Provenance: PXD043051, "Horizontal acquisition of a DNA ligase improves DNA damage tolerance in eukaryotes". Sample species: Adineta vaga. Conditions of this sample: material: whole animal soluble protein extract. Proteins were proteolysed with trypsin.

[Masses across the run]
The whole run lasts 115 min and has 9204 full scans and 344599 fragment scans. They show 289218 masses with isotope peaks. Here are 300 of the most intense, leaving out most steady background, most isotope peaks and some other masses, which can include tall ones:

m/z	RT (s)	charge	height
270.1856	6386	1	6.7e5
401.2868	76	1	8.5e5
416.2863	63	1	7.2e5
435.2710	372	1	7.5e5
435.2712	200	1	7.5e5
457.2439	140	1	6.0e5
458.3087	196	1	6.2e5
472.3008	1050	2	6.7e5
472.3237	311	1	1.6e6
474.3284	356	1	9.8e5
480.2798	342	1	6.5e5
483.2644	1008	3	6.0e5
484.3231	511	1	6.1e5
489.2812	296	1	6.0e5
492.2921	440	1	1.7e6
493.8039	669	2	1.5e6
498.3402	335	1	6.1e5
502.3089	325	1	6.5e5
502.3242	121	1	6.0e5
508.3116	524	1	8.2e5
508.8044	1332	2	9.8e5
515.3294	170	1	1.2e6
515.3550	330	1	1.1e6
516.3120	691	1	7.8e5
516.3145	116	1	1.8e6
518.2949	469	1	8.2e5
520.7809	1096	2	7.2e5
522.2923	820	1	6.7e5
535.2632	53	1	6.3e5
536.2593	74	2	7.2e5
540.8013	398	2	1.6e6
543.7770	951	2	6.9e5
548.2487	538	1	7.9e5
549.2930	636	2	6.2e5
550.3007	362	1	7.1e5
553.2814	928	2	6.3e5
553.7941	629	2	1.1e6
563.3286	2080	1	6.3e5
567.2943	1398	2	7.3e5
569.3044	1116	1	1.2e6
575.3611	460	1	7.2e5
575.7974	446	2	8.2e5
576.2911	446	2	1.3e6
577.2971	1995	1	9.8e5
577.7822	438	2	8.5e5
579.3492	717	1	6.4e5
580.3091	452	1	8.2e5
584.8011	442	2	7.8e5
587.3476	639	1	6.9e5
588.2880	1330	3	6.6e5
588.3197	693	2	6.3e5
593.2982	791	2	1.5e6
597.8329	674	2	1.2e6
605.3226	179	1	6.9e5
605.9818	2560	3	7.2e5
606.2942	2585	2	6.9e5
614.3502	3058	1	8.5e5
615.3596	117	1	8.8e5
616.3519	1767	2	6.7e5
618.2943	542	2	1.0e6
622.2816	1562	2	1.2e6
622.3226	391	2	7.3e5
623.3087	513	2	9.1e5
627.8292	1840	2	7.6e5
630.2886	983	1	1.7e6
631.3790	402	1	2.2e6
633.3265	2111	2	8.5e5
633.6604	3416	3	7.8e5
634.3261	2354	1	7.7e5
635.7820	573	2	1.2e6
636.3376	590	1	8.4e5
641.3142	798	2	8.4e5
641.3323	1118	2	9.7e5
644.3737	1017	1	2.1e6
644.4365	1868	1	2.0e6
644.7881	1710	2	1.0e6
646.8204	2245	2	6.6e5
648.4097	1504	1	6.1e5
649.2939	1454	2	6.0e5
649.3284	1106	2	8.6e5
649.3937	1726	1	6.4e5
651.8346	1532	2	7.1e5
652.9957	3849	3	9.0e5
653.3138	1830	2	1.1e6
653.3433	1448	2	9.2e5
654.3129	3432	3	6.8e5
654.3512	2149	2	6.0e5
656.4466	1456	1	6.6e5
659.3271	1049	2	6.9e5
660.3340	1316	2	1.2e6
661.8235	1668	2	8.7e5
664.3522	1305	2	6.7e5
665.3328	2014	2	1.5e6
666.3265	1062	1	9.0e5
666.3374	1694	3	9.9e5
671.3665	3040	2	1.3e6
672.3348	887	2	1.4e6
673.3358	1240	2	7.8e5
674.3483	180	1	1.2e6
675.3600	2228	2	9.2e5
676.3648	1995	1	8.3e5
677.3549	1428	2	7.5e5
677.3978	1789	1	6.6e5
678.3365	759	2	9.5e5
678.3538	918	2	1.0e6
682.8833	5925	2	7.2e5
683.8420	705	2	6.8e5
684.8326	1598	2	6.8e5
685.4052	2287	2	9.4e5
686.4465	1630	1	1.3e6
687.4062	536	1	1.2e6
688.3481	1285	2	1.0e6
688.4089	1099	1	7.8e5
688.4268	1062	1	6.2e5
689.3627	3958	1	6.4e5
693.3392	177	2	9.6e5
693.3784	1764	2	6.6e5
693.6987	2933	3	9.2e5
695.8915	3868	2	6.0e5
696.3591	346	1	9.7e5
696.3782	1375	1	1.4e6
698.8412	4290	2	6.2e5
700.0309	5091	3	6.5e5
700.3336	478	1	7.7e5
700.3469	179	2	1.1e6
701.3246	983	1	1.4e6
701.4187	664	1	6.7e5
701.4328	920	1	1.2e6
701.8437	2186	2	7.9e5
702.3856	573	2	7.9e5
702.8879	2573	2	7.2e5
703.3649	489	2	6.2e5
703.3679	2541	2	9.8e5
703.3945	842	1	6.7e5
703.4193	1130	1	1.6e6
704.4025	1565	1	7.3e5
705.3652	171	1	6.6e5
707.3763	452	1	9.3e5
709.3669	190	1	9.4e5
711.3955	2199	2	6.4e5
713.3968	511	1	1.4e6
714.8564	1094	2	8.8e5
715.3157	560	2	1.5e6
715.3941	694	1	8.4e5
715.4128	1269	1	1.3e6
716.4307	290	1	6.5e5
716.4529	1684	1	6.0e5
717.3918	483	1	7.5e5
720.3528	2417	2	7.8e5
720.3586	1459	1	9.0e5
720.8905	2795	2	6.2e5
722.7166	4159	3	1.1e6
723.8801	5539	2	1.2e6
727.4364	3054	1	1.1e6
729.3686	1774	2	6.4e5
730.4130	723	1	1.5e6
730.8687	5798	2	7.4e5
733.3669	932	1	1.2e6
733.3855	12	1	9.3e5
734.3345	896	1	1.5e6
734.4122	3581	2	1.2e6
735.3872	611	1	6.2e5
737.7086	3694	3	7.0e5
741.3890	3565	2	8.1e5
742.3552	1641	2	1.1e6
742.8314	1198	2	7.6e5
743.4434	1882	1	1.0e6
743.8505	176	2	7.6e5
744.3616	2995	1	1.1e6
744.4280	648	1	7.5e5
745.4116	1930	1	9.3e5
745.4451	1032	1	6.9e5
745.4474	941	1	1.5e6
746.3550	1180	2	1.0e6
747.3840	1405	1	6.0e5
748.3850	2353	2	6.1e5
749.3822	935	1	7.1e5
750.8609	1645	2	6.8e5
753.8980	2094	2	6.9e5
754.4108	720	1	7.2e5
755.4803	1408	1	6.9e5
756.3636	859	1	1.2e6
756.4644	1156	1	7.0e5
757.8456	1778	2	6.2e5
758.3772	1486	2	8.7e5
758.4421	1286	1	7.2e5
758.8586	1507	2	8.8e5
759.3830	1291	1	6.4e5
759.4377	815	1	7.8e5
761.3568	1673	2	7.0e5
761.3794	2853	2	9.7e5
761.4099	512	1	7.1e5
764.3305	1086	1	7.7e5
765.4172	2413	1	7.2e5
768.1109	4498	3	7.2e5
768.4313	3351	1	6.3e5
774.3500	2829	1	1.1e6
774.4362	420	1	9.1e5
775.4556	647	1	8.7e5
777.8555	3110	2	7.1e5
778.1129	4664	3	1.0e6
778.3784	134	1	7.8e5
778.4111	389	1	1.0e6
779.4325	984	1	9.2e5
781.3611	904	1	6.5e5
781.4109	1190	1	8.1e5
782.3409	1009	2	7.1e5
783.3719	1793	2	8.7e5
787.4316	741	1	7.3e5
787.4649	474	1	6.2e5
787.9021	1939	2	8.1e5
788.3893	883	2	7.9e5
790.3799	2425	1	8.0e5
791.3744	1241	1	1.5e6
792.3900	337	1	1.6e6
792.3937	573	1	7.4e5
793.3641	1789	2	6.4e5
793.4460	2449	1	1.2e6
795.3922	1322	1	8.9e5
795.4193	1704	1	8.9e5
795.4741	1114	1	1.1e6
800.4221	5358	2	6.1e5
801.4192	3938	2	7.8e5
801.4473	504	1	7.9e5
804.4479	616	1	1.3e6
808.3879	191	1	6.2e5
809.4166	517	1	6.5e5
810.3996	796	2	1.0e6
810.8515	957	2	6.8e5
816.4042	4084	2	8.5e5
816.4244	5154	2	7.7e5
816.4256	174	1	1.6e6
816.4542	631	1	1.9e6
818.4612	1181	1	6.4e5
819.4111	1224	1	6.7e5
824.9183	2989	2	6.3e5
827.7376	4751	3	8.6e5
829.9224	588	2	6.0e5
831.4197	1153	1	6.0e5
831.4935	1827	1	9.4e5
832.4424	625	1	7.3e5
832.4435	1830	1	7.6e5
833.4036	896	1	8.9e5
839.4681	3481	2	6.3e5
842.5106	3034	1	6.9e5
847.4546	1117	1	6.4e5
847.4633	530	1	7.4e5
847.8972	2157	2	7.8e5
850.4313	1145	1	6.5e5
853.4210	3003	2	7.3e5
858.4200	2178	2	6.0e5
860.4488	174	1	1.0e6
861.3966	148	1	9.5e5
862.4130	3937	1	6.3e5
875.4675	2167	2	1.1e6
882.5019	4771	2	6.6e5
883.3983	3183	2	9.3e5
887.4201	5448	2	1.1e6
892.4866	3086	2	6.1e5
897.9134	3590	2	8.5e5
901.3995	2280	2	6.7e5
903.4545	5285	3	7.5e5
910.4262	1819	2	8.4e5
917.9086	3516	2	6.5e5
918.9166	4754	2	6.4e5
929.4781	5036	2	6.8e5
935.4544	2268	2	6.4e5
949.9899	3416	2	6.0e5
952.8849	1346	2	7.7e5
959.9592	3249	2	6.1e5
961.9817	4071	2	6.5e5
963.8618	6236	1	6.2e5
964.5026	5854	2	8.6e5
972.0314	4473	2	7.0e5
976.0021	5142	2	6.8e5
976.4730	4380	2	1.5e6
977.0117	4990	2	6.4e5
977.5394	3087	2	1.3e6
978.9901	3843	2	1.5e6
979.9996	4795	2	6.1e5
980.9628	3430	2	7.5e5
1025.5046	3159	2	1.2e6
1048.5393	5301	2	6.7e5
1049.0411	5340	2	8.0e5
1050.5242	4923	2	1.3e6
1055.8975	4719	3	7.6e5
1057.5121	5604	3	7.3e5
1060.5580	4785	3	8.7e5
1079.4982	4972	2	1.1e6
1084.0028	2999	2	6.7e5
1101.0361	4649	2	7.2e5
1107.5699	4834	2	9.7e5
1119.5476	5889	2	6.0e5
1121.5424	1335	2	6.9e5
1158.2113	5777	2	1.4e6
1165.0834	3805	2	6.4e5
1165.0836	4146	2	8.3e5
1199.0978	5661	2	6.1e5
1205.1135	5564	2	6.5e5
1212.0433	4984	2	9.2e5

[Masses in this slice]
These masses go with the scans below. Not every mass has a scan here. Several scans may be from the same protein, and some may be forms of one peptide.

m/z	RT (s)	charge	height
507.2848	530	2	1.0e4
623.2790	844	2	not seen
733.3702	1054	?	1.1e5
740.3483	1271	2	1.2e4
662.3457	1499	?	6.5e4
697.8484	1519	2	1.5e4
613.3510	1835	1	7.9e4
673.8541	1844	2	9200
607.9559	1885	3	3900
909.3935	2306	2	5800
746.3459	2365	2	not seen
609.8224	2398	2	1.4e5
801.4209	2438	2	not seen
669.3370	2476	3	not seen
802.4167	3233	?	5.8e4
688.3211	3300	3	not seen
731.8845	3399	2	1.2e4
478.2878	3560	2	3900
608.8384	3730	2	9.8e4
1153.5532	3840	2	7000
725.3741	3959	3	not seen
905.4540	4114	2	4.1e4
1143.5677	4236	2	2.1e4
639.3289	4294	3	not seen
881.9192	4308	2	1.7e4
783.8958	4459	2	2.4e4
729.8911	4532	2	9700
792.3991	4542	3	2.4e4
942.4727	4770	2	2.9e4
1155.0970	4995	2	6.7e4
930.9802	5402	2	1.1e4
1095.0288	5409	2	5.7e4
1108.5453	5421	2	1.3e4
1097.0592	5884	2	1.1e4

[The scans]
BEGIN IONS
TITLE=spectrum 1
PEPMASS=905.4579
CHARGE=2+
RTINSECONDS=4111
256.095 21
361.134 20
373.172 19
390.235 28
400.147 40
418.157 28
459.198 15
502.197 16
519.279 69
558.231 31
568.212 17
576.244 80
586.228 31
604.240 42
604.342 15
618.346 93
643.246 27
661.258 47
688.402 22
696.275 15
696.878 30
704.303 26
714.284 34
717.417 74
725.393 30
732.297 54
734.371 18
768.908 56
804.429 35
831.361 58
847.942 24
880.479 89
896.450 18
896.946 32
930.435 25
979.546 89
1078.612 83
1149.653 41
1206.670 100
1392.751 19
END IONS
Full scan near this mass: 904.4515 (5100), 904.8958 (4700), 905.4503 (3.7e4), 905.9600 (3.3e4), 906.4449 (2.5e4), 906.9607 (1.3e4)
Peak annotations: 390.235: y3; 519.279: y4; 618.346: y5; 717.417: y6; 880.479: y7; 979.546: y8; 1078.612: y9; 1149.653: y10; 1206.670: y11; 1392.751: y12; 696.878: y12++; 725.393: y13++; 768.908: y14++; 804.429: y15++; 847.942: y16++; 361.134: b4; 418.157: b5; 604.240: b6; 661.258: b7; 732.297: b8; 831.361: b9; 930.435: b10; 256.095: b3-H2O; 400.147: b5-H2O; 586.228: b6-H2O; 643.246: b7-H2O; 714.284: b8-H2O; 576.244: a6; 704.303: a8; 896.450: parent-H2O++; 896.946: parent-NH3++; 373.172: int(EKD)
ID: DSASGWGAVVYVVEKDK (99%)

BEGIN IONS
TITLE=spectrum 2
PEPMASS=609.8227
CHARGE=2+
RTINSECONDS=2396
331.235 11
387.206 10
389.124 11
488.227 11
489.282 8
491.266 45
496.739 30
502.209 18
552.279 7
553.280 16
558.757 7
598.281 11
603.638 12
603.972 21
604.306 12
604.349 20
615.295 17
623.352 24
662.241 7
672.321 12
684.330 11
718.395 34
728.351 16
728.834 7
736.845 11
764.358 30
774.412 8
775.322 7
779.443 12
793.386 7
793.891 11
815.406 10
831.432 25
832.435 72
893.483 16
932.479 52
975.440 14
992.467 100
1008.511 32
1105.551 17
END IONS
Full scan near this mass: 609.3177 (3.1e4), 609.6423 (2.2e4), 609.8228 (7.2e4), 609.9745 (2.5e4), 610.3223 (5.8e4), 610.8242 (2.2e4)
Peak annotations: 331.235: y3; 491.266: y4; 604.349: y5; 718.395: y6; 832.435: y7; 992.467: y8; 496.739: y8++; 1105.551: y9; 553.280: y9++; 387.206: b3; 615.295: b5; 815.406: y7-NH3; 975.440: y8-NH3; 488.227: y8-NH3++; 389.124: int(C[Carbamidomethyl]NN); 502.209: int(LC[Carbamidomethyl]NN)
ID: LLC[Carbamidomethyl]NNIC[Carbamidomethyl]LAK (99%)
Likely interfering peptide: VWTGGLDNTVR (2+), giving 489.282: y4; 604.306: y5; 774.412: y7; 831.432: y8; 932.479: y9

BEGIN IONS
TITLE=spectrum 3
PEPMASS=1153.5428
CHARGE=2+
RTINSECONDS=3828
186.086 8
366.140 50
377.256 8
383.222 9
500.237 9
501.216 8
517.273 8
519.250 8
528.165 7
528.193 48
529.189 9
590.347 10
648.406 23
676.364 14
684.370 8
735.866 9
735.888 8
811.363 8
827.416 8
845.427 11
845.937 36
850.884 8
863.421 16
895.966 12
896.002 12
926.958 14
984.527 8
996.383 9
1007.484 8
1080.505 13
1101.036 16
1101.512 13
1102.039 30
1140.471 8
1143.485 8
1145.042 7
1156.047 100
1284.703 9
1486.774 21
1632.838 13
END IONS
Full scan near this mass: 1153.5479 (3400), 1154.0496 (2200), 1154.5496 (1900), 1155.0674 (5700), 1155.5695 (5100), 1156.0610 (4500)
Peak annotations: no ion series assigned
ID: no peptide assigned

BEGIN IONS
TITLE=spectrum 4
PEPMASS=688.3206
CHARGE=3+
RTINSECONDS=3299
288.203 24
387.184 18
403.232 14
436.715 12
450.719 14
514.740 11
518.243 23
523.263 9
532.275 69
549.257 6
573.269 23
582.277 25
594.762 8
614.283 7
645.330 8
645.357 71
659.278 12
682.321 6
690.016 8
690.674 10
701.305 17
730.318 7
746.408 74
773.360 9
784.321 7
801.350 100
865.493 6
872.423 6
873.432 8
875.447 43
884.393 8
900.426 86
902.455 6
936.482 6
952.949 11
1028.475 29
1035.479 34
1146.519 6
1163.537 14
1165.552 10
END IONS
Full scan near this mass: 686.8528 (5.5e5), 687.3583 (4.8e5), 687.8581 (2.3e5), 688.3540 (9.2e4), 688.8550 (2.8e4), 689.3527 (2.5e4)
Peak annotations: 288.203: y2; 403.232: y3; 532.275: y4; 645.357: y5; 746.408: y6; 875.447: y7; 1035.479: y8; 518.243: y8++; 1163.537: y9; 582.277: y9++; 952.949: y15++; 801.350: b7; 900.426: b8; 450.719: b8++; 1028.475: b9; 514.740: b9++; 594.762: b10++; 659.278: b11++; 1146.519: y9-NH3; 573.269: y9-H2O++; 784.321: b7-NH3; 773.360: a7; 872.423: a8; 682.321: parent-H2O+++
ID: SADYHNLVQC[Carbamidomethyl]ETLEDLR (99%)

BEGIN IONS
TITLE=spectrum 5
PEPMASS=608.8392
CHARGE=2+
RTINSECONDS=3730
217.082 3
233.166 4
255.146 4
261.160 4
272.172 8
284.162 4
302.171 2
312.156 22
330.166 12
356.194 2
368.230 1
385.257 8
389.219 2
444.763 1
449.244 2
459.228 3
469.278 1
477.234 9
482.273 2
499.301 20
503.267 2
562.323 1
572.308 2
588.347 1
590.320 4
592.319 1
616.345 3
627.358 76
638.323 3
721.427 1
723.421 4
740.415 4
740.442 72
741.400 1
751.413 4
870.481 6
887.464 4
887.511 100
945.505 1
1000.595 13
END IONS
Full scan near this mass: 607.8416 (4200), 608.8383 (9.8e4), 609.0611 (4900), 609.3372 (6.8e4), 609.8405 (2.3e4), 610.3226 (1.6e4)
Peak annotations: 272.172: y2; 385.257: y3; 499.301: y4; 627.358: y5; 740.442: y6; 887.511: y7; 1000.595: y8; 217.082: b2; 330.166: b3; 477.234: b4; 590.320: b5; 945.505: b8; 255.146: y2-NH3; 368.230: y3-NH3; 482.273: y4-NH3; 723.421: y6-NH3; 870.481: y7-NH3; 312.156: b3-H2O; 459.228: b4-H2O; 572.308: b5-H2O; 302.171: a3; 562.323: a5; 233.166: int(IF-CO); 261.160: int(IF); 356.194: int(IQN); 389.219: int(FIQ); 469.278: int(IQNL)
ID: DTIFIQNLPR (99%)

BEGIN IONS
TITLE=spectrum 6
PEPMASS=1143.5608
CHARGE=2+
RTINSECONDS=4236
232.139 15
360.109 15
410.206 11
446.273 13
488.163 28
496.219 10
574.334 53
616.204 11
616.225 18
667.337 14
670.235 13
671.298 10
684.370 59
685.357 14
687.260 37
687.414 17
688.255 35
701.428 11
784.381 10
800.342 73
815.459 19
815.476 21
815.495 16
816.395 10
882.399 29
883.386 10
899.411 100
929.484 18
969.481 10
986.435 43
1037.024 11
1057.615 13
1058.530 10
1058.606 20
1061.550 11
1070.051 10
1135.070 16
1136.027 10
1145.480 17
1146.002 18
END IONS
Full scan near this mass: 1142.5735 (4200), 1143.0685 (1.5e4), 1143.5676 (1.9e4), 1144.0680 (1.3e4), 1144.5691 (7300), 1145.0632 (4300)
Peak annotations: 684.370: y6; 685.357: b6; 816.395: b7; 929.484: b8; 899.411: y17-H2O++; 667.337: b6-H2O
ID: LELNNTMLANDDGSLPVTPDR at M+1 (45%); or SDNEKPPNPIQKFQDRTDR at M+1 (5%)
The evidence is split between these peptides.

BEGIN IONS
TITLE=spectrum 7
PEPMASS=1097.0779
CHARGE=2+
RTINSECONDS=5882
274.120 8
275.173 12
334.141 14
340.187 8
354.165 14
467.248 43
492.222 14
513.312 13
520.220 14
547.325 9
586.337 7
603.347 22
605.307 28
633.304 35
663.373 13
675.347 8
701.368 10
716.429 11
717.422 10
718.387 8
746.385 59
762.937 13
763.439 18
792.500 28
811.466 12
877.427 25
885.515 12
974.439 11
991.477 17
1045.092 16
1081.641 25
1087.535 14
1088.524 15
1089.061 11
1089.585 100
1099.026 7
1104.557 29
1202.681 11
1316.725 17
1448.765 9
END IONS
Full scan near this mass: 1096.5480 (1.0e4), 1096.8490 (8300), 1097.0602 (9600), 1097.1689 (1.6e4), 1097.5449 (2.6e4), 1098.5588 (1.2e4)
Peak annotations: 275.173: y2; 603.347: y5; 716.429: y6; 1089.585: y9; 1202.681: y10; 1316.725: y11; 334.141: b3; 520.220: b4; 633.304: b5; 746.385: b6; 877.427: b7; 991.477: b8; 1104.557: b9; 974.439: b8-NH3; 1087.535: b9-NH3; 492.222: a4; 605.307: a5
ID: FADWLLMNIPFEIQTVQK (99%)

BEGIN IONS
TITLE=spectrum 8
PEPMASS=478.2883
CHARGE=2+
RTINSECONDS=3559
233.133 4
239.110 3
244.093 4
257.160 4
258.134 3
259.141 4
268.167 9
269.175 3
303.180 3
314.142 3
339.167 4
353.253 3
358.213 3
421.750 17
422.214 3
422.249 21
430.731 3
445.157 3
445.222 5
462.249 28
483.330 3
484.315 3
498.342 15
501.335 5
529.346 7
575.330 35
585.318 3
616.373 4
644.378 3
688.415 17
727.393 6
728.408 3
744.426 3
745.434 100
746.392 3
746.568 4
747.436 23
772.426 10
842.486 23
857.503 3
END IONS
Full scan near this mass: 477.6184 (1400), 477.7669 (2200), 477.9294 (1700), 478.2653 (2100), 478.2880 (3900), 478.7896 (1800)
Peak annotations: 462.249: y3; 575.330: y4; 688.415: y5; 745.434: y6; 842.486: y7; 421.750: y7++; 268.167: b3; 259.141: y2-NH3; 445.222: y3-NH3; 728.408: y6-NH3
ID: LPGILWTR (70%); or LPGLLWTR (25%)
I/L variants: identical fragment masses.

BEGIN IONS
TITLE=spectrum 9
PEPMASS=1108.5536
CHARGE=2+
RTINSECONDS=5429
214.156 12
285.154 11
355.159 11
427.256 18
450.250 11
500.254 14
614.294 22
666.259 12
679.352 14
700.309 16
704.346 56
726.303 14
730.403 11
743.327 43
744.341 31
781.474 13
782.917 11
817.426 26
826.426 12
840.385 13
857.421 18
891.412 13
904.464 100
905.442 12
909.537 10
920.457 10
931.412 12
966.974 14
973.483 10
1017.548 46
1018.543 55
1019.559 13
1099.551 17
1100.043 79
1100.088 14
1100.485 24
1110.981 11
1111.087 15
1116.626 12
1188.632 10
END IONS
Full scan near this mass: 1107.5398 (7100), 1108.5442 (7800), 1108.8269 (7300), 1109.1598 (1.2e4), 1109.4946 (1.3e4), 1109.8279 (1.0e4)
Peak annotations: 704.346: y6; 817.426: y7; 904.464: y8; 1017.548: y9; 1116.626: y10; 285.154: b3; 500.254: b5; 614.294: b6; 743.327: b7; 1100.485: b10; 355.159: b4-NH3; 726.303: b7-NH3; 1099.551: parent-H2O++; 1100.043: parent-NH3++; 1018.543: y9 isotope
ID: NGISQNELEDVLSLDDDVLK (45%); or NGISQNELEDVLSLDDDVIK (45%)
I/L variants: identical fragment masses.

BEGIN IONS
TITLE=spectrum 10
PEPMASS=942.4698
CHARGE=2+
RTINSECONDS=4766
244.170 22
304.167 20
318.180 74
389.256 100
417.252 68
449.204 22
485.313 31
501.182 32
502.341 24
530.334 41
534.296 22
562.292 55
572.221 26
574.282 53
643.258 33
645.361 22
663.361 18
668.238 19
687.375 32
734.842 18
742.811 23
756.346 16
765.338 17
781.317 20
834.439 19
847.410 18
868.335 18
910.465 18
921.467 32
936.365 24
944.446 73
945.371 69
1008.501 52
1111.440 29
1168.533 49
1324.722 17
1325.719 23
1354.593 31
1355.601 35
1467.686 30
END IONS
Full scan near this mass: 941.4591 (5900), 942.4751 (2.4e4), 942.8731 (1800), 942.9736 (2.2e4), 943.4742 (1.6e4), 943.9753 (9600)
Peak annotations: 244.170: y2; 574.282: y5; 687.375: y6; 834.439: y7; 921.467: y8; 1008.501: y9; 1168.533: y10; 1354.593: y12; 1467.686: y13; 318.180: b3; 417.252: b4; 530.334: b5; 645.361: b6; 389.256: a4; 502.341: a5; 304.167: int(FGV); 1355.601: y12 isotope
ID: LFGVIDAC[Carbamidomethyl]SSFLTNDPK (99%)

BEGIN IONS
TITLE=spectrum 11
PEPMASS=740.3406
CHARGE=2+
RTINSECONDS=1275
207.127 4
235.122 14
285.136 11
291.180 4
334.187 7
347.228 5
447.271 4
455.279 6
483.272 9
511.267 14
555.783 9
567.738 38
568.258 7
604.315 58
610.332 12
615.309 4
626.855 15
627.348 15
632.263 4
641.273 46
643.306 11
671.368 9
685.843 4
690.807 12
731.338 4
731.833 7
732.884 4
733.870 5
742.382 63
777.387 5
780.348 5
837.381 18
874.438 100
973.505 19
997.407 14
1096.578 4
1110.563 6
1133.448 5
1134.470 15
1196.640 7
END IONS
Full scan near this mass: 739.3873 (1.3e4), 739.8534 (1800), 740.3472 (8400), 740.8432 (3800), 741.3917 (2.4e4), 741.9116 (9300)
Peak annotations: no ion series assigned
ID: none found

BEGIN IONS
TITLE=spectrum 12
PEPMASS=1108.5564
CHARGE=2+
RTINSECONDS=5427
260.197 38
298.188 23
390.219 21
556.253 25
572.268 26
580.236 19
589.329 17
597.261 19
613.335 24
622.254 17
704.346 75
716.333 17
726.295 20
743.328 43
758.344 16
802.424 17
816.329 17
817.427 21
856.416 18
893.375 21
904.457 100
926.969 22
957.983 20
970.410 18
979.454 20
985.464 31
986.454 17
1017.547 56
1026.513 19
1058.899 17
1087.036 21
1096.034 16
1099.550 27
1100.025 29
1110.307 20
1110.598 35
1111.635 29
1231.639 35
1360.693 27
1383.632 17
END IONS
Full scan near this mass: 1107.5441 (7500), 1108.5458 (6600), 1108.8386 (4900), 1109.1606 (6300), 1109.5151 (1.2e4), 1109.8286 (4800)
Peak annotations: 260.197: y2; 589.329: y5; 704.346: y6; 817.427: y7; 904.457: y8; 1017.547: y9; 1231.639: y11; 1360.693: y12; 743.328: b7; 856.416: b8; 985.464: b9; 597.261: b6-NH3; 726.295: b7-NH3; 1099.550: parent-H2O++; 1100.025: parent-NH3++
ID: NGISQNELEDVLSLDDDVLK (45%); or NGISQNELEDVLSLDDDVIK (45%)
I/L variants: identical fragment masses.

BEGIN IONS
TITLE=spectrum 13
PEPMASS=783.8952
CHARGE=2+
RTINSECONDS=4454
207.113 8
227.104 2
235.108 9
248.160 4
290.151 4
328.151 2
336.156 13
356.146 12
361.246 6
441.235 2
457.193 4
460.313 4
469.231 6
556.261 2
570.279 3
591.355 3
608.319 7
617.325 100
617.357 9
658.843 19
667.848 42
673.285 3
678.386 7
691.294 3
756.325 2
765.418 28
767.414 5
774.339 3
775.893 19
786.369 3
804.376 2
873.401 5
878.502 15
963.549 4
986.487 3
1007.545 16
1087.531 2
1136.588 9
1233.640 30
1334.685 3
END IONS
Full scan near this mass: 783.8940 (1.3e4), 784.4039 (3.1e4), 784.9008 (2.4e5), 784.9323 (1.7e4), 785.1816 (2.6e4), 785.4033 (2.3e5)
Peak annotations: 963.549: y9
ID: DSASGWGAVVYVVEK (60%)

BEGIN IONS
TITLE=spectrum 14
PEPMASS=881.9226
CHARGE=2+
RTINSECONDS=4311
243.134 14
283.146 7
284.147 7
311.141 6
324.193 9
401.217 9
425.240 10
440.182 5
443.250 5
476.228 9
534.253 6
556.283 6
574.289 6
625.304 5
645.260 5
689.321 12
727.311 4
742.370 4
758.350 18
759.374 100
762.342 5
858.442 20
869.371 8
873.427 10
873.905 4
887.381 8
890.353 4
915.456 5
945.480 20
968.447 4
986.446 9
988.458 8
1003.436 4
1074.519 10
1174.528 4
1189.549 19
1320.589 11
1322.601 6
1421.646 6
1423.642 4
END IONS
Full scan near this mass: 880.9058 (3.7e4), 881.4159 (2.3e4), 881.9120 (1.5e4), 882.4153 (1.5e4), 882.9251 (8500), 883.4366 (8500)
Peak annotations: no ion series assigned
ID: no peptide assigned

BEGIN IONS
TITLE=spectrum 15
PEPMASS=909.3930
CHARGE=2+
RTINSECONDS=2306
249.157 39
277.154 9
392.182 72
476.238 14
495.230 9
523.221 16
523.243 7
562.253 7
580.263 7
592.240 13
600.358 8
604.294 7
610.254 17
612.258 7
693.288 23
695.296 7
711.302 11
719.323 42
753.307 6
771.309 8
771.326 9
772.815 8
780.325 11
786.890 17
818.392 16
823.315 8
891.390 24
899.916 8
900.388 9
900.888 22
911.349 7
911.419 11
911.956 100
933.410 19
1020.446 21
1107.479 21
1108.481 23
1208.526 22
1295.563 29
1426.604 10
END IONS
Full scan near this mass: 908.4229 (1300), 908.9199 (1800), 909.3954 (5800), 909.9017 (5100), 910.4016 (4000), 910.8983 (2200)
Peak annotations: 476.238: y4; 818.392: y7; 933.410: y8; 1208.526: y11; 1295.563: y12; 1426.604: y13; 771.309: y14++; 277.154: b2; 392.182: b3; 523.221: b4; 610.254: b5; 592.240: b5-H2O; 249.157: a2; 495.230: a4; 900.388: parent-H2O++; 900.888: parent-NH3++
ID: YIDMSSSTDIDNEAEK (85%); or YIDMSSTSDIDNEAEK (5%)
The peaks leave doubt about the order of one residue pair.

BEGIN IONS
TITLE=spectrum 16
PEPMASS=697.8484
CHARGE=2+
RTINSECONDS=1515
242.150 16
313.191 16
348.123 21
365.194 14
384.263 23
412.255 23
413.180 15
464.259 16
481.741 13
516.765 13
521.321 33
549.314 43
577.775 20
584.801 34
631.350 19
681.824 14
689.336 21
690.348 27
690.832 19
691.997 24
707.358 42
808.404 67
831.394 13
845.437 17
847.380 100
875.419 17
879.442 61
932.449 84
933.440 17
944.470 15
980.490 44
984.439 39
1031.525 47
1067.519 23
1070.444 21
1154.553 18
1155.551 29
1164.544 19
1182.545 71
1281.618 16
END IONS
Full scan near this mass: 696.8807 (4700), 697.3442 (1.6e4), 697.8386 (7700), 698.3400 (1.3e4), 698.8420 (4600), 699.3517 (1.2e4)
Peak annotations: no ion series assigned
ID: unknown

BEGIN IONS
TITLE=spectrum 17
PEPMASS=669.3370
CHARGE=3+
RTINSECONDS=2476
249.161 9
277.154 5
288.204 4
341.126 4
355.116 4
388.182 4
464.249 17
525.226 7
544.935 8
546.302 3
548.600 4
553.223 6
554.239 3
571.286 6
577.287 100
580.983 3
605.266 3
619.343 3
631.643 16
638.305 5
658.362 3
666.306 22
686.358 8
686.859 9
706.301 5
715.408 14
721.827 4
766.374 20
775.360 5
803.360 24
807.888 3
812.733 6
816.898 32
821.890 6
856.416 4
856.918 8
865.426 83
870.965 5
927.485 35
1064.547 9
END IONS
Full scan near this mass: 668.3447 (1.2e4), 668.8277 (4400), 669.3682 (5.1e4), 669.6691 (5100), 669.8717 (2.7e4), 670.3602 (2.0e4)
Peak annotations: 288.204: y2; 715.408: y6; 927.485: y8; 464.249: y8++; 1064.547: y9; 686.358: y12++; 766.374: y13++; 816.898: y14++; 544.935: y14+++; 865.426: y15++; 577.287: y15+++; 631.643: y16+++; 277.154: b2; 807.888: y14-H2O++; 856.416: y15-H2O++; 856.918: y15-NH3++; 249.161: a2; 355.116: int(C[Carbamidomethyl]GH); 666.306: int(PTC[Carbamidomethyl]GHL); 686.859: y12++ isotope
ID: LYPTC[Carbamidomethyl]GHLHPDGLQELR (99%)

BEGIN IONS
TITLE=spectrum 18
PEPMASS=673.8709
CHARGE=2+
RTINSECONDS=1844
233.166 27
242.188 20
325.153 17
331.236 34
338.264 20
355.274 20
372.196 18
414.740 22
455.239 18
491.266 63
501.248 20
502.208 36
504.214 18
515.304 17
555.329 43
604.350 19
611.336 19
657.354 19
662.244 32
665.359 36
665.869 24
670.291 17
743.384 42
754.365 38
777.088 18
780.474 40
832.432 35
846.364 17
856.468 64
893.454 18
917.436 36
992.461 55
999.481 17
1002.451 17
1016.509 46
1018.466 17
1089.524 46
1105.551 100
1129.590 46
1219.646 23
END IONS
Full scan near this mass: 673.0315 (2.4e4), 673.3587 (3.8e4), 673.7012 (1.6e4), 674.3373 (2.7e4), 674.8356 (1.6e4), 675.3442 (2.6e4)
Compared with scan 2, the neutral mass is about 128.10 Da heavier. Recurring here: scan 2's y3, y4, y5, y7, y8 and y9. Shifted by that mass: that scan's b3 to 515.304 (b4 here), b5 to 743.384 (b6 here).
Peak annotations: 331.236: y3; 491.266: y4; 604.350: y5; 832.432: y7; 992.461: y8; 1105.551: y9; 242.188: b2; 355.274: b3; 515.304: b4; 743.384: b6; 372.196: b6++; 856.468: b7; 1016.509: b8; 1129.590: b9; 611.336: b5-H2O; 999.481: b8-NH3; 665.359: parent-NH3++; 501.248: int(LLC[Carbamidomethyl]N); 502.208: int(LC[Carbamidomethyl]NN)
ID: KLLC[Carbamidomethyl]NNIC[Carbamidomethyl]LAK (99%)

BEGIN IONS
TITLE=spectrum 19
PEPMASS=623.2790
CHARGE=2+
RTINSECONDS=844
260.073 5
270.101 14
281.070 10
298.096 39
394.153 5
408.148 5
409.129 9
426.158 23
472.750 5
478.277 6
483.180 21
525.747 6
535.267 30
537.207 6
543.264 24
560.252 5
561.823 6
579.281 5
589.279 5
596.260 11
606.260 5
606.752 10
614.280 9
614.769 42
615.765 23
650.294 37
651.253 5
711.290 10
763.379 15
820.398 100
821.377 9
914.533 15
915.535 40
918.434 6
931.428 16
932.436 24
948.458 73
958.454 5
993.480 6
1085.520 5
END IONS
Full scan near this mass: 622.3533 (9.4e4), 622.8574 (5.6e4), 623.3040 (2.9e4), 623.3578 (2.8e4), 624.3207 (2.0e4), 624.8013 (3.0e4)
Peak annotations: 535.267: y4; 650.294: y5; 763.379: y6; 820.398: y7; 948.458: y8; 1085.520: y9; 543.264: y9++; 298.096: b2; 426.158: b3; 483.180: b4; 596.260: b5; 711.290: b6; 931.428: y8-NH3; 408.148: b3-H2O; 409.129: b3-NH3; 270.101: a2; 614.280: parent-H2O++; 614.769: parent-NH3++
ID: C[Carbamidomethyl]HQGIDSLC[Carbamidomethyl]R (99%)

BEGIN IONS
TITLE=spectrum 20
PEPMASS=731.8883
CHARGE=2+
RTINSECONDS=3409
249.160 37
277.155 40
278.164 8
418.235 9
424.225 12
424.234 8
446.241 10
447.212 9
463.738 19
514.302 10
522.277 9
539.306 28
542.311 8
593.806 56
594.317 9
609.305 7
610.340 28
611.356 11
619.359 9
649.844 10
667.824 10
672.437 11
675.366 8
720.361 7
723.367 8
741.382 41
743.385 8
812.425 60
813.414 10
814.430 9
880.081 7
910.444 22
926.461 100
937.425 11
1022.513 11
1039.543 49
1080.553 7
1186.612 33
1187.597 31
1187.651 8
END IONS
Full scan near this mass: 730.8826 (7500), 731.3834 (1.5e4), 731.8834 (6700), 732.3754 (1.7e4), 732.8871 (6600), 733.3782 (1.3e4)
Peak annotations: 539.306: y4; 610.340: y5; 741.382: y6; 812.425: y7; 926.461: y8; 463.738: y8++; 1039.543: y9; 1186.612: y10; 593.806: y10++; 277.155: b2; 424.225: b3; 522.277: y4-NH3; 1022.513: y9-NH3; 249.160: a2; 723.367: parent-NH3++; 446.241: int(FLNA)
ID: YLFLNAMANHLR (65%); or YIFLNAMANHLR (35%)
I/L variants: identical fragment masses.

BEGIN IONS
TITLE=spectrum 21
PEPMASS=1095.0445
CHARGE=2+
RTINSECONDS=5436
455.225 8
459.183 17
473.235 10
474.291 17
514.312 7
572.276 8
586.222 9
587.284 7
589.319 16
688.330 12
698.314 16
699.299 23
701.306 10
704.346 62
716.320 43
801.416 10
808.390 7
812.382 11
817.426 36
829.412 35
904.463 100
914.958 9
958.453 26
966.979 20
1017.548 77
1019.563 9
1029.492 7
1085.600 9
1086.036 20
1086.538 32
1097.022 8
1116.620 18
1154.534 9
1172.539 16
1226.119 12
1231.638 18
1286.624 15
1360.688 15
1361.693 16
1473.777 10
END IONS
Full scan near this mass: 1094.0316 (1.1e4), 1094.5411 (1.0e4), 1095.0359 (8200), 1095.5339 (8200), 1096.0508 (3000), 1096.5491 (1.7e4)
Peak annotations: 474.291: y4; 589.319: y5; 704.346: y6; 817.426: y7; 904.463: y8; 1017.548: y9; 1116.620: y10; 1231.638: y11; 1360.688: y12; 1473.777: y13; 473.235: b5; 587.284: b6; 716.320: b7; 829.412: b8; 958.453: b9; 1172.539: b11; 455.225: b5-H2O; 698.314: b7-H2O; 699.299: b7-NH3; 812.382: b8-NH3; 1154.534: b11-H2O; 688.330: a7; 801.416: a8; 1086.036: parent-H2O++; 1086.538: parent-NH3++; 459.183: int(SQNE); 1361.693: y12 isotope
ID: SGISQNELEDVLSLDDDVLK (99%)

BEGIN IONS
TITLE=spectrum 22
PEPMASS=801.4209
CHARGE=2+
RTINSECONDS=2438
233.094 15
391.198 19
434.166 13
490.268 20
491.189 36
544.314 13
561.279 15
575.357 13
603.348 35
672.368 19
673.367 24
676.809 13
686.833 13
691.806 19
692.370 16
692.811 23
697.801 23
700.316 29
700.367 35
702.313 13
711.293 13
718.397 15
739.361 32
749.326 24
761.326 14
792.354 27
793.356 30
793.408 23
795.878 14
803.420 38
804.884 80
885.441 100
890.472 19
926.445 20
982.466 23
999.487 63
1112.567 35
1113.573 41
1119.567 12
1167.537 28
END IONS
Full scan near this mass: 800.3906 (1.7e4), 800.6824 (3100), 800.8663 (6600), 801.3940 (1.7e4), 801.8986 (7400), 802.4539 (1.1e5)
Peak annotations: 544.314: y4; 673.367: y5; 885.441: y7; 999.487: y8; 1112.567: y9; 391.198: b3; 490.268: b4; 603.348: b5; 982.466: y8-NH3; 700.367: b6-NH3; 575.357: a5; 1113.573: y9 isotope
ID: KDFVLNPDEQQLR (99%)

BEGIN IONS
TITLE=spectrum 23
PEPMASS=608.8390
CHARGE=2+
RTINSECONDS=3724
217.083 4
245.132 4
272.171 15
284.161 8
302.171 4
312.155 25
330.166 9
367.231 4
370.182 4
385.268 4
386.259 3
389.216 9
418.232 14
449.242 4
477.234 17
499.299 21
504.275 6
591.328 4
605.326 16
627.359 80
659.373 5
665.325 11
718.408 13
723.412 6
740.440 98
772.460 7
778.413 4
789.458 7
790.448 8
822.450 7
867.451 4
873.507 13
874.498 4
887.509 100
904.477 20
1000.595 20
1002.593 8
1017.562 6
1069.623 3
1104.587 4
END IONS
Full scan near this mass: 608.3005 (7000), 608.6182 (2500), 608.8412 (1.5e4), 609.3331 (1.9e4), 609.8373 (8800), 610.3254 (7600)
Same precursor as scan 5 and at about the same time. Recurring here: scan 5's b3, b4, y2, y4, y5, y6, y7 and y8.
Peak annotations: 272.171: y2; 499.299: y4; 627.359: y5; 740.440: y6; 887.509: y7; 1000.595: y8; 217.083: b2; 330.166: b3; 477.234: b4; 723.412: y6-NH3; 312.155: b3-H2O; 302.171: a3; 449.242: a4; 389.216: int(FIQ)
ID: DTIFIQNLPR (99%)

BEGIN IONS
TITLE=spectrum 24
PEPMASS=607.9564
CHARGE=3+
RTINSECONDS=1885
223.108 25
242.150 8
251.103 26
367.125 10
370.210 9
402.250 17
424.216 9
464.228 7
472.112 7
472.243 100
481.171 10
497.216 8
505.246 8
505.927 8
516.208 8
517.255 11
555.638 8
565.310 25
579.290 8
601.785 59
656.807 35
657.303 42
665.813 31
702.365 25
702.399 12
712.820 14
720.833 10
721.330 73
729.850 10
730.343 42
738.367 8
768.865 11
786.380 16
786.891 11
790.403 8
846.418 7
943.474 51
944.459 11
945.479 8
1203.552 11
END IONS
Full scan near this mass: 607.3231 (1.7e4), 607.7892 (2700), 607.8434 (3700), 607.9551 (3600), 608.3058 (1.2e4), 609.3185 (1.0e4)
Peak annotations: 402.250: y3; 565.310: y4; 702.365: y5; 846.418: y7; 943.474: y8; 472.243: y8++; 601.785: y11++; 665.813: y12++; 729.850: y13++; 786.380: y14++; 251.103: b2; 656.807: y12-H2O++; 657.303: y12-NH3++; 720.833: y13-H2O++; 721.330: y13-NH3++; 223.108: a2; 242.150: int(LQ); 370.210: int(LQQ)
ID: SYLQQGSDPGSHYNIR (99%)

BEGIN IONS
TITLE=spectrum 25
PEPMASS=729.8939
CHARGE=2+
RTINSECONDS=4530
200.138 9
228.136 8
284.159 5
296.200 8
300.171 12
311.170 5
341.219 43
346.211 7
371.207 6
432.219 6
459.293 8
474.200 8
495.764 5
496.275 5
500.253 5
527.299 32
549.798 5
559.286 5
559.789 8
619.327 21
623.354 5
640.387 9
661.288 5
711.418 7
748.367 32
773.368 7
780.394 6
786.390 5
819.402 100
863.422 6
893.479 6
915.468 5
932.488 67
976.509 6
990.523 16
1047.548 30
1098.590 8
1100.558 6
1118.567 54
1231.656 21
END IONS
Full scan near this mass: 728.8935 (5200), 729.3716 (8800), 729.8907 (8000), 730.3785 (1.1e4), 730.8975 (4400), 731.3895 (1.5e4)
Peak annotations: 346.211: y3; 459.293: y4; 619.327: y5; 748.367: y6; 819.402: y7; 932.488: y8; 1118.567: y9; 559.789: y9++; 1231.656: y10; 228.136: b2; 341.219: b3; 527.299: b4; 640.387: b5; 711.418: b6; 915.468: y8-NH3; 1100.558: y9-H2O; 623.354: b5-NH3; 200.138: a2; 300.171: int(IW); 371.207: int(WIA); 474.200: int(IAEC[Carbamidomethyl]); 500.253: int(WIAE)
ID: NIIWIAEC[Carbamidomethyl]IAQK (99%)

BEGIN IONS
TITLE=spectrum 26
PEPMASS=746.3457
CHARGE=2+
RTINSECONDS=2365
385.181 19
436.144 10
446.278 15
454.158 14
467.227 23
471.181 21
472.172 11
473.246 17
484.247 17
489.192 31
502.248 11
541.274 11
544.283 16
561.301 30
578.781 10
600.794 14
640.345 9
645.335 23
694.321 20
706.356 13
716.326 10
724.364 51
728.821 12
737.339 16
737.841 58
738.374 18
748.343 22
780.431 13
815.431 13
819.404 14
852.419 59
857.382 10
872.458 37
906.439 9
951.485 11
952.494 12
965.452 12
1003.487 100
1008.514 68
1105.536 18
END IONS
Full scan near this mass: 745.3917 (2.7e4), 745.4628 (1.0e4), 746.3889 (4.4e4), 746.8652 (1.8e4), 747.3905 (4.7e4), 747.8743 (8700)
Peak annotations: 473.246: y3; 544.283: y4; 819.404: y6; 906.439: y7; 1003.487: y8; 502.248: y8++; 489.192: b5; 600.794: y10-H2O++; 694.321: y12-NH3++; 471.181: b5-H2O; 472.172: b5-NH3; 737.339: parent-H2O++
ID: SGENTPSFQAYYK (90%)

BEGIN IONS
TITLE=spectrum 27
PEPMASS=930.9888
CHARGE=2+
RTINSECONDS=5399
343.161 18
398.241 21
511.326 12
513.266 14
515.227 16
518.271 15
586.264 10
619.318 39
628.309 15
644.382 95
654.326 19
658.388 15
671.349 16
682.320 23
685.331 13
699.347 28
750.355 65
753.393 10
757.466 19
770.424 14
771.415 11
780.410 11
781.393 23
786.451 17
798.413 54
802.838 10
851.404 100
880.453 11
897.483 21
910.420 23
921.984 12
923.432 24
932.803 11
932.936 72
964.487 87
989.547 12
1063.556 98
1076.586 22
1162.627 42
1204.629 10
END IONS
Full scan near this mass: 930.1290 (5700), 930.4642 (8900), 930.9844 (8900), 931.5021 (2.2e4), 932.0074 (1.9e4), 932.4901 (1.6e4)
Peak annotations: 518.271: y4; 619.318: y5; 750.355: y6; 851.404: y7; 964.487: y8; 1063.556: y9; 1162.627: y10; 398.241: b4; 513.266: b5; 699.347: b6; 798.413: b7; 897.483: b8; 682.320: b6-NH3; 780.410: b7-H2O; 781.393: b7-NH3; 880.453: b8-NH3; 671.349: a6; 770.424: a7; 921.984: parent-H2O++; 343.161: int(LND); 515.227: int(NDWV)
ID: GILNDWVVLTMTQTNR (99%)
Likely interfering peptide: ILGGGLFQSTMIPGMVLK (2+), giving 511.326: b6; 644.382: y6; 658.388: b7; 757.466: y7; 786.451: b8; 989.547: y9; 1076.586: y10

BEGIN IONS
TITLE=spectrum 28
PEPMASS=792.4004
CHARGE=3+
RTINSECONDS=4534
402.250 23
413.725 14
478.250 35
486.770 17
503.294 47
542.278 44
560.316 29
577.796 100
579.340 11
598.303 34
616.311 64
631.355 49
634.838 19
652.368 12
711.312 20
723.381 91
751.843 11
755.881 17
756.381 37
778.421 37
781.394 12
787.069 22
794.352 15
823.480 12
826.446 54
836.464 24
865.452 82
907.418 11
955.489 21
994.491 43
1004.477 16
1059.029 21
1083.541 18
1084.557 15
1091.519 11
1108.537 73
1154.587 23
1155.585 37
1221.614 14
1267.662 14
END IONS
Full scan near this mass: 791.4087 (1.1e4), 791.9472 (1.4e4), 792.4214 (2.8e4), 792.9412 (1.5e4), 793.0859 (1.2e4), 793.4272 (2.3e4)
Peak annotations: no ion series assigned
ID: unknown

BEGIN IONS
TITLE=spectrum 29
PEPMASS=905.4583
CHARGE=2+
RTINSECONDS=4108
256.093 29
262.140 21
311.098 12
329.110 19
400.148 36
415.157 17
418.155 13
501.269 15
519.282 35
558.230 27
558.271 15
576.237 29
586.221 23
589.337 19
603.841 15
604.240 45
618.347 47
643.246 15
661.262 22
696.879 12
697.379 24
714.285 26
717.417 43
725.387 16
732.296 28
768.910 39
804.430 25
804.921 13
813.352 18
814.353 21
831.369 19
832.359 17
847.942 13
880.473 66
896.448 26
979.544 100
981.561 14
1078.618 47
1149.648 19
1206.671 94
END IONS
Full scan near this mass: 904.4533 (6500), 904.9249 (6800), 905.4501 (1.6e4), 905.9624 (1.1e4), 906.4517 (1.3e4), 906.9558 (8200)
The same precursor as scan 1 and at about the same time. Recurring here: scan 1's y9, y10, y11, y12++, y13++, y14++, y15++ and y16++.
Peak annotations: 262.140: y2; 519.282: y4; 618.347: y5; 717.417: y6; 880.473: y7; 979.544: y8; 1078.618: y9; 1149.648: y10; 1206.671: y11; 603.841: y11++; 696.879: y12++; 725.387: y13++; 768.910: y14++; 804.430: y15++; 847.942: y16++; 418.155: b5; 604.240: b6; 661.262: b7; 732.296: b8; 831.369: b9; 501.269: y4-H2O; 256.093: b3-H2O; 400.148: b5-H2O; 586.221: b6-H2O; 643.246: b7-H2O; 714.285: b8-H2O; 813.352: b9-H2O; 896.448: parent-H2O++
ID: DSASGWGAVVYVVEKDK (99%)

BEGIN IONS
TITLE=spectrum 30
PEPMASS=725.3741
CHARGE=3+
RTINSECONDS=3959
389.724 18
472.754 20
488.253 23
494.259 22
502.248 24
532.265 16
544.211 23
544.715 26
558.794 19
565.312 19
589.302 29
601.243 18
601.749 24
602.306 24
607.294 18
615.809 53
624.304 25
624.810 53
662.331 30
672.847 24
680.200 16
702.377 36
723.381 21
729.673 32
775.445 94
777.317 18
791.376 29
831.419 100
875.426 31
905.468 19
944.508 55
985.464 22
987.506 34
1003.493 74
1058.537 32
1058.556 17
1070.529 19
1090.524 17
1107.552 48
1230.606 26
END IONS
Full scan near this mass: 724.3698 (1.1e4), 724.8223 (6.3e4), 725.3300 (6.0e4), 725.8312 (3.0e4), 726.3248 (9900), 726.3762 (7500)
Peak annotations: 589.302: y5; 702.377: y6; 831.419: y7; 944.508: y8; 472.754: y8++; 1058.556: y9; 875.426: b7; 1003.493: b8; 502.248: b8++; 558.794: b9++; 1230.606: b10; 615.809: b10++; 985.464: b8-H2O; 607.294: b10-NH3++; 905.468: b15-H2O++
ID: LIDRDFDQLNIEINQAEK (90%)

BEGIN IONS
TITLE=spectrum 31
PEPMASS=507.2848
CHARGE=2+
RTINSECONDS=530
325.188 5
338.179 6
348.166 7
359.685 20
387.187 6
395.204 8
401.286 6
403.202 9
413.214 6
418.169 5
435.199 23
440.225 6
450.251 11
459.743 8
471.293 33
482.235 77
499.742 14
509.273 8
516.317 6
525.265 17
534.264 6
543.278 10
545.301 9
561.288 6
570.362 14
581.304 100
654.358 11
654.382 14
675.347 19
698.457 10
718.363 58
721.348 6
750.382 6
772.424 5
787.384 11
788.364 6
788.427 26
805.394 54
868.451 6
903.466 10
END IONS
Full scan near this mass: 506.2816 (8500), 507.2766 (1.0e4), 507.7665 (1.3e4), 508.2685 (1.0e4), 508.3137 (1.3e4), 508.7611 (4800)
Peak annotations: 471.293: y4; 570.362: y5; 698.457: y6; 543.278: b5; 525.265: b5-H2O; 750.382: b7-H2O
ID: EGEKVPQVK (80%)

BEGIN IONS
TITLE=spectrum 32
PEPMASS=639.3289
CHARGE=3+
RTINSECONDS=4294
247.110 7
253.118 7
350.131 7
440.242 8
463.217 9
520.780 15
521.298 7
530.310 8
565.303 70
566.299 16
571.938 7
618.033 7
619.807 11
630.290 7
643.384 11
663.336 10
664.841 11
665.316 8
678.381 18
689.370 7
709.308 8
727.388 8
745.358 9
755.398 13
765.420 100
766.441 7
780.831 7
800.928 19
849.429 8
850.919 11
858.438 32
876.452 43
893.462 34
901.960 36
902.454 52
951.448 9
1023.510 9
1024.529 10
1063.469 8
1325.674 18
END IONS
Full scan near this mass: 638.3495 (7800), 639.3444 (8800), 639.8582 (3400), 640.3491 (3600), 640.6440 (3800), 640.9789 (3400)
Peak annotations: 565.303: y5; 678.381: y6; 765.420: y7; 893.462: y8; 520.780: y9++; 1325.674: y12; 663.336: y12++; 727.388: y13++; 800.928: y14++; 858.438: y15++; 901.960: y16++; 463.217: b4; 876.452: b8; 1023.510: b9; 619.807: b11++; 849.429: y15-H2O++; 902.454: y16++ isotope
ID: LSDFKPSTFQSLSSMLK (99%)

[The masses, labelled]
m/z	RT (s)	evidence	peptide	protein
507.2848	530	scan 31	EGEKVPQVK (uncertain)	Uncharacterized protein (A0A815UEK5), if the peptide is right
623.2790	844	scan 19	C[Carbamidomethyl]HQGIDSLC[Carbamidomethyl]R	CCR4-NOT transcription complex subunit 1 (A0A814HCD1)
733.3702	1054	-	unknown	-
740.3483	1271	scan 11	unknown	-
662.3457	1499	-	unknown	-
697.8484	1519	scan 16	unknown	-
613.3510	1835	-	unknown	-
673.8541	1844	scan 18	KLLC[Carbamidomethyl]NNIC[Carbamidomethyl]LAK	Uncharacterized protein (A0A815UEK5)
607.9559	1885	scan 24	SYLQQGSDPGSHYNIR	CCR4-NOT transcription complex subunit 1 (A0A814HCD1)
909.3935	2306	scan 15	YIDMSSSTDIDNEAEK	AAA+ ATPase domain-containing protein (A0A813Z257)
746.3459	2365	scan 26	SGENTPSFQAYYK	CCR4-NOT transcription complex subunit 1 (A0A814HCD1)
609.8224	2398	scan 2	LLC[Carbamidomethyl]NNIC[Carbamidomethyl]LAK	Uncharacterized protein (A0A815UEK5)
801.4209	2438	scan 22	KDFVLNPDEQQLR	CCR4-NOT transcription complex subunit 1 (A0A814HCD1)
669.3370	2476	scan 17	LYPTC[Carbamidomethyl]GHLHPDGLQELR	Proteasome subunit beta type-3 (A0A819P6E6)
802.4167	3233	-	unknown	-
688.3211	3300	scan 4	SADYHNLVQC[Carbamidomethyl]ETLEDLR	Proteasome subunit beta type-3 (A0A819P6E6)
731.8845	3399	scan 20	YLFLNAMANHLR (I or L uncertain)	CCR4-NOT transcription complex subunit 1 (A0A814HCD1)
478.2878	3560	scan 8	LPGILWTR (I or L uncertain)	AAA+ ATPase domain-containing protein (A0A813Z257)
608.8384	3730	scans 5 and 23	DTIFIQNLPR	Protein cereblon (A0A816D888)
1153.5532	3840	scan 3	unknown	-
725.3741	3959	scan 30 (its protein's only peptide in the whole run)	LIDRDFDQLNIEINQAEK	P53 and DNA damage-regulated protein 1 (A0A816F6N2) (rests on one peptide)
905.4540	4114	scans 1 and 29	DSASGWGAVVYVVEKDK	Proteasome subunit beta type-3 (A0A819P6E6)
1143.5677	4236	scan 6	LELNNTMLANDDGSLPVTPDR at M+1 (only a guess)	Protein cereblon (A0A816D888), if the peptide is right
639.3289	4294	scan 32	LSDFKPSTFQSLSSMLK	CCR4-NOT transcription complex subunit 1 (A0A814HCD1)
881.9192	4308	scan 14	unknown	-
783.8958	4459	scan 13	DSASGWGAVVYVVEK (uncertain)	Proteasome subunit beta type-3 (A0A819P6E6), if the peptide is right
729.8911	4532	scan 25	NIIWIAEC[Carbamidomethyl]IAQK	Proteasome subunit beta type-3 (A0A819P6E6)
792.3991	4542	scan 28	unknown	-
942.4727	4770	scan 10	LFGVIDAC[Carbamidomethyl]SSFLTNDPK	Protein cereblon (A0A816D888)
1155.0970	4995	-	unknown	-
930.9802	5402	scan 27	GILNDWVVLTMTQTNR	CCR4-NOT transcription complex subunit 1 (A0A814HCD1)
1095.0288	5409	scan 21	SGISQNELEDVLSLDDDVLK	AAA+ ATPase domain-containing protein (A0A813Z257)
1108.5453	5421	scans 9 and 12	NGISQNELEDVLSLDDDVLK (I or L uncertain)	a variant or close relative of AAA+ ATPase domain-containing protein (A0A813Z257)
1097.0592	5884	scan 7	FADWLLMNIPFEIQTVQK	Protein cereblon (A0A816D888)

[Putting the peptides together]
- Scans 1, 4, 17, 25 and 29: 4 peptides of Proteasome subunit beta type-3 (KXQ929_LOCUS28998, A0A819P6E6, Adineta steineri). These scans cover residues 28-44, 238-254, 326-337 and 526-542 of its 553 residues. Scan 13 may belong here too.
- Scans 2 and 18: 2 peptides of Uncharacterized protein (XAT740_LOCUS40536, A0A815UEK5, Adineta ricciae). These scans cover residues 115-125 of its 182 residues. Scan 31 may belong here too.
- Scans 5, 7, 10 and 23: 3 peptides of Protein cereblon (XAT740_LOCUS51736, A0A816D888, Adineta ricciae). These scans cover residues 222-238, 434-451 and 782-791 of its 933 residues. Scan 6 may belong here too.
- Scans 8, 9, 12, 15 and 21: 4 peptides of AAA+ ATPase domain-containing protein (JYZ213_LOCUS10151, A0A813Z257, Adineta steineri) or of its close relatives.
- Scans 19, 20, 22, 24, 26, 27 and 32: 7 peptides of CCR4-NOT transcription complex subunit 1 (EDS130_LOCUS15229, A0A814HCD1, Adineta ricciae). These scans cover residues 1250-1266, 1316-1328, 1751-1766, 1828-1837, 1993-2005, 2111-2126 and 2175-2186 of its 2289 residues.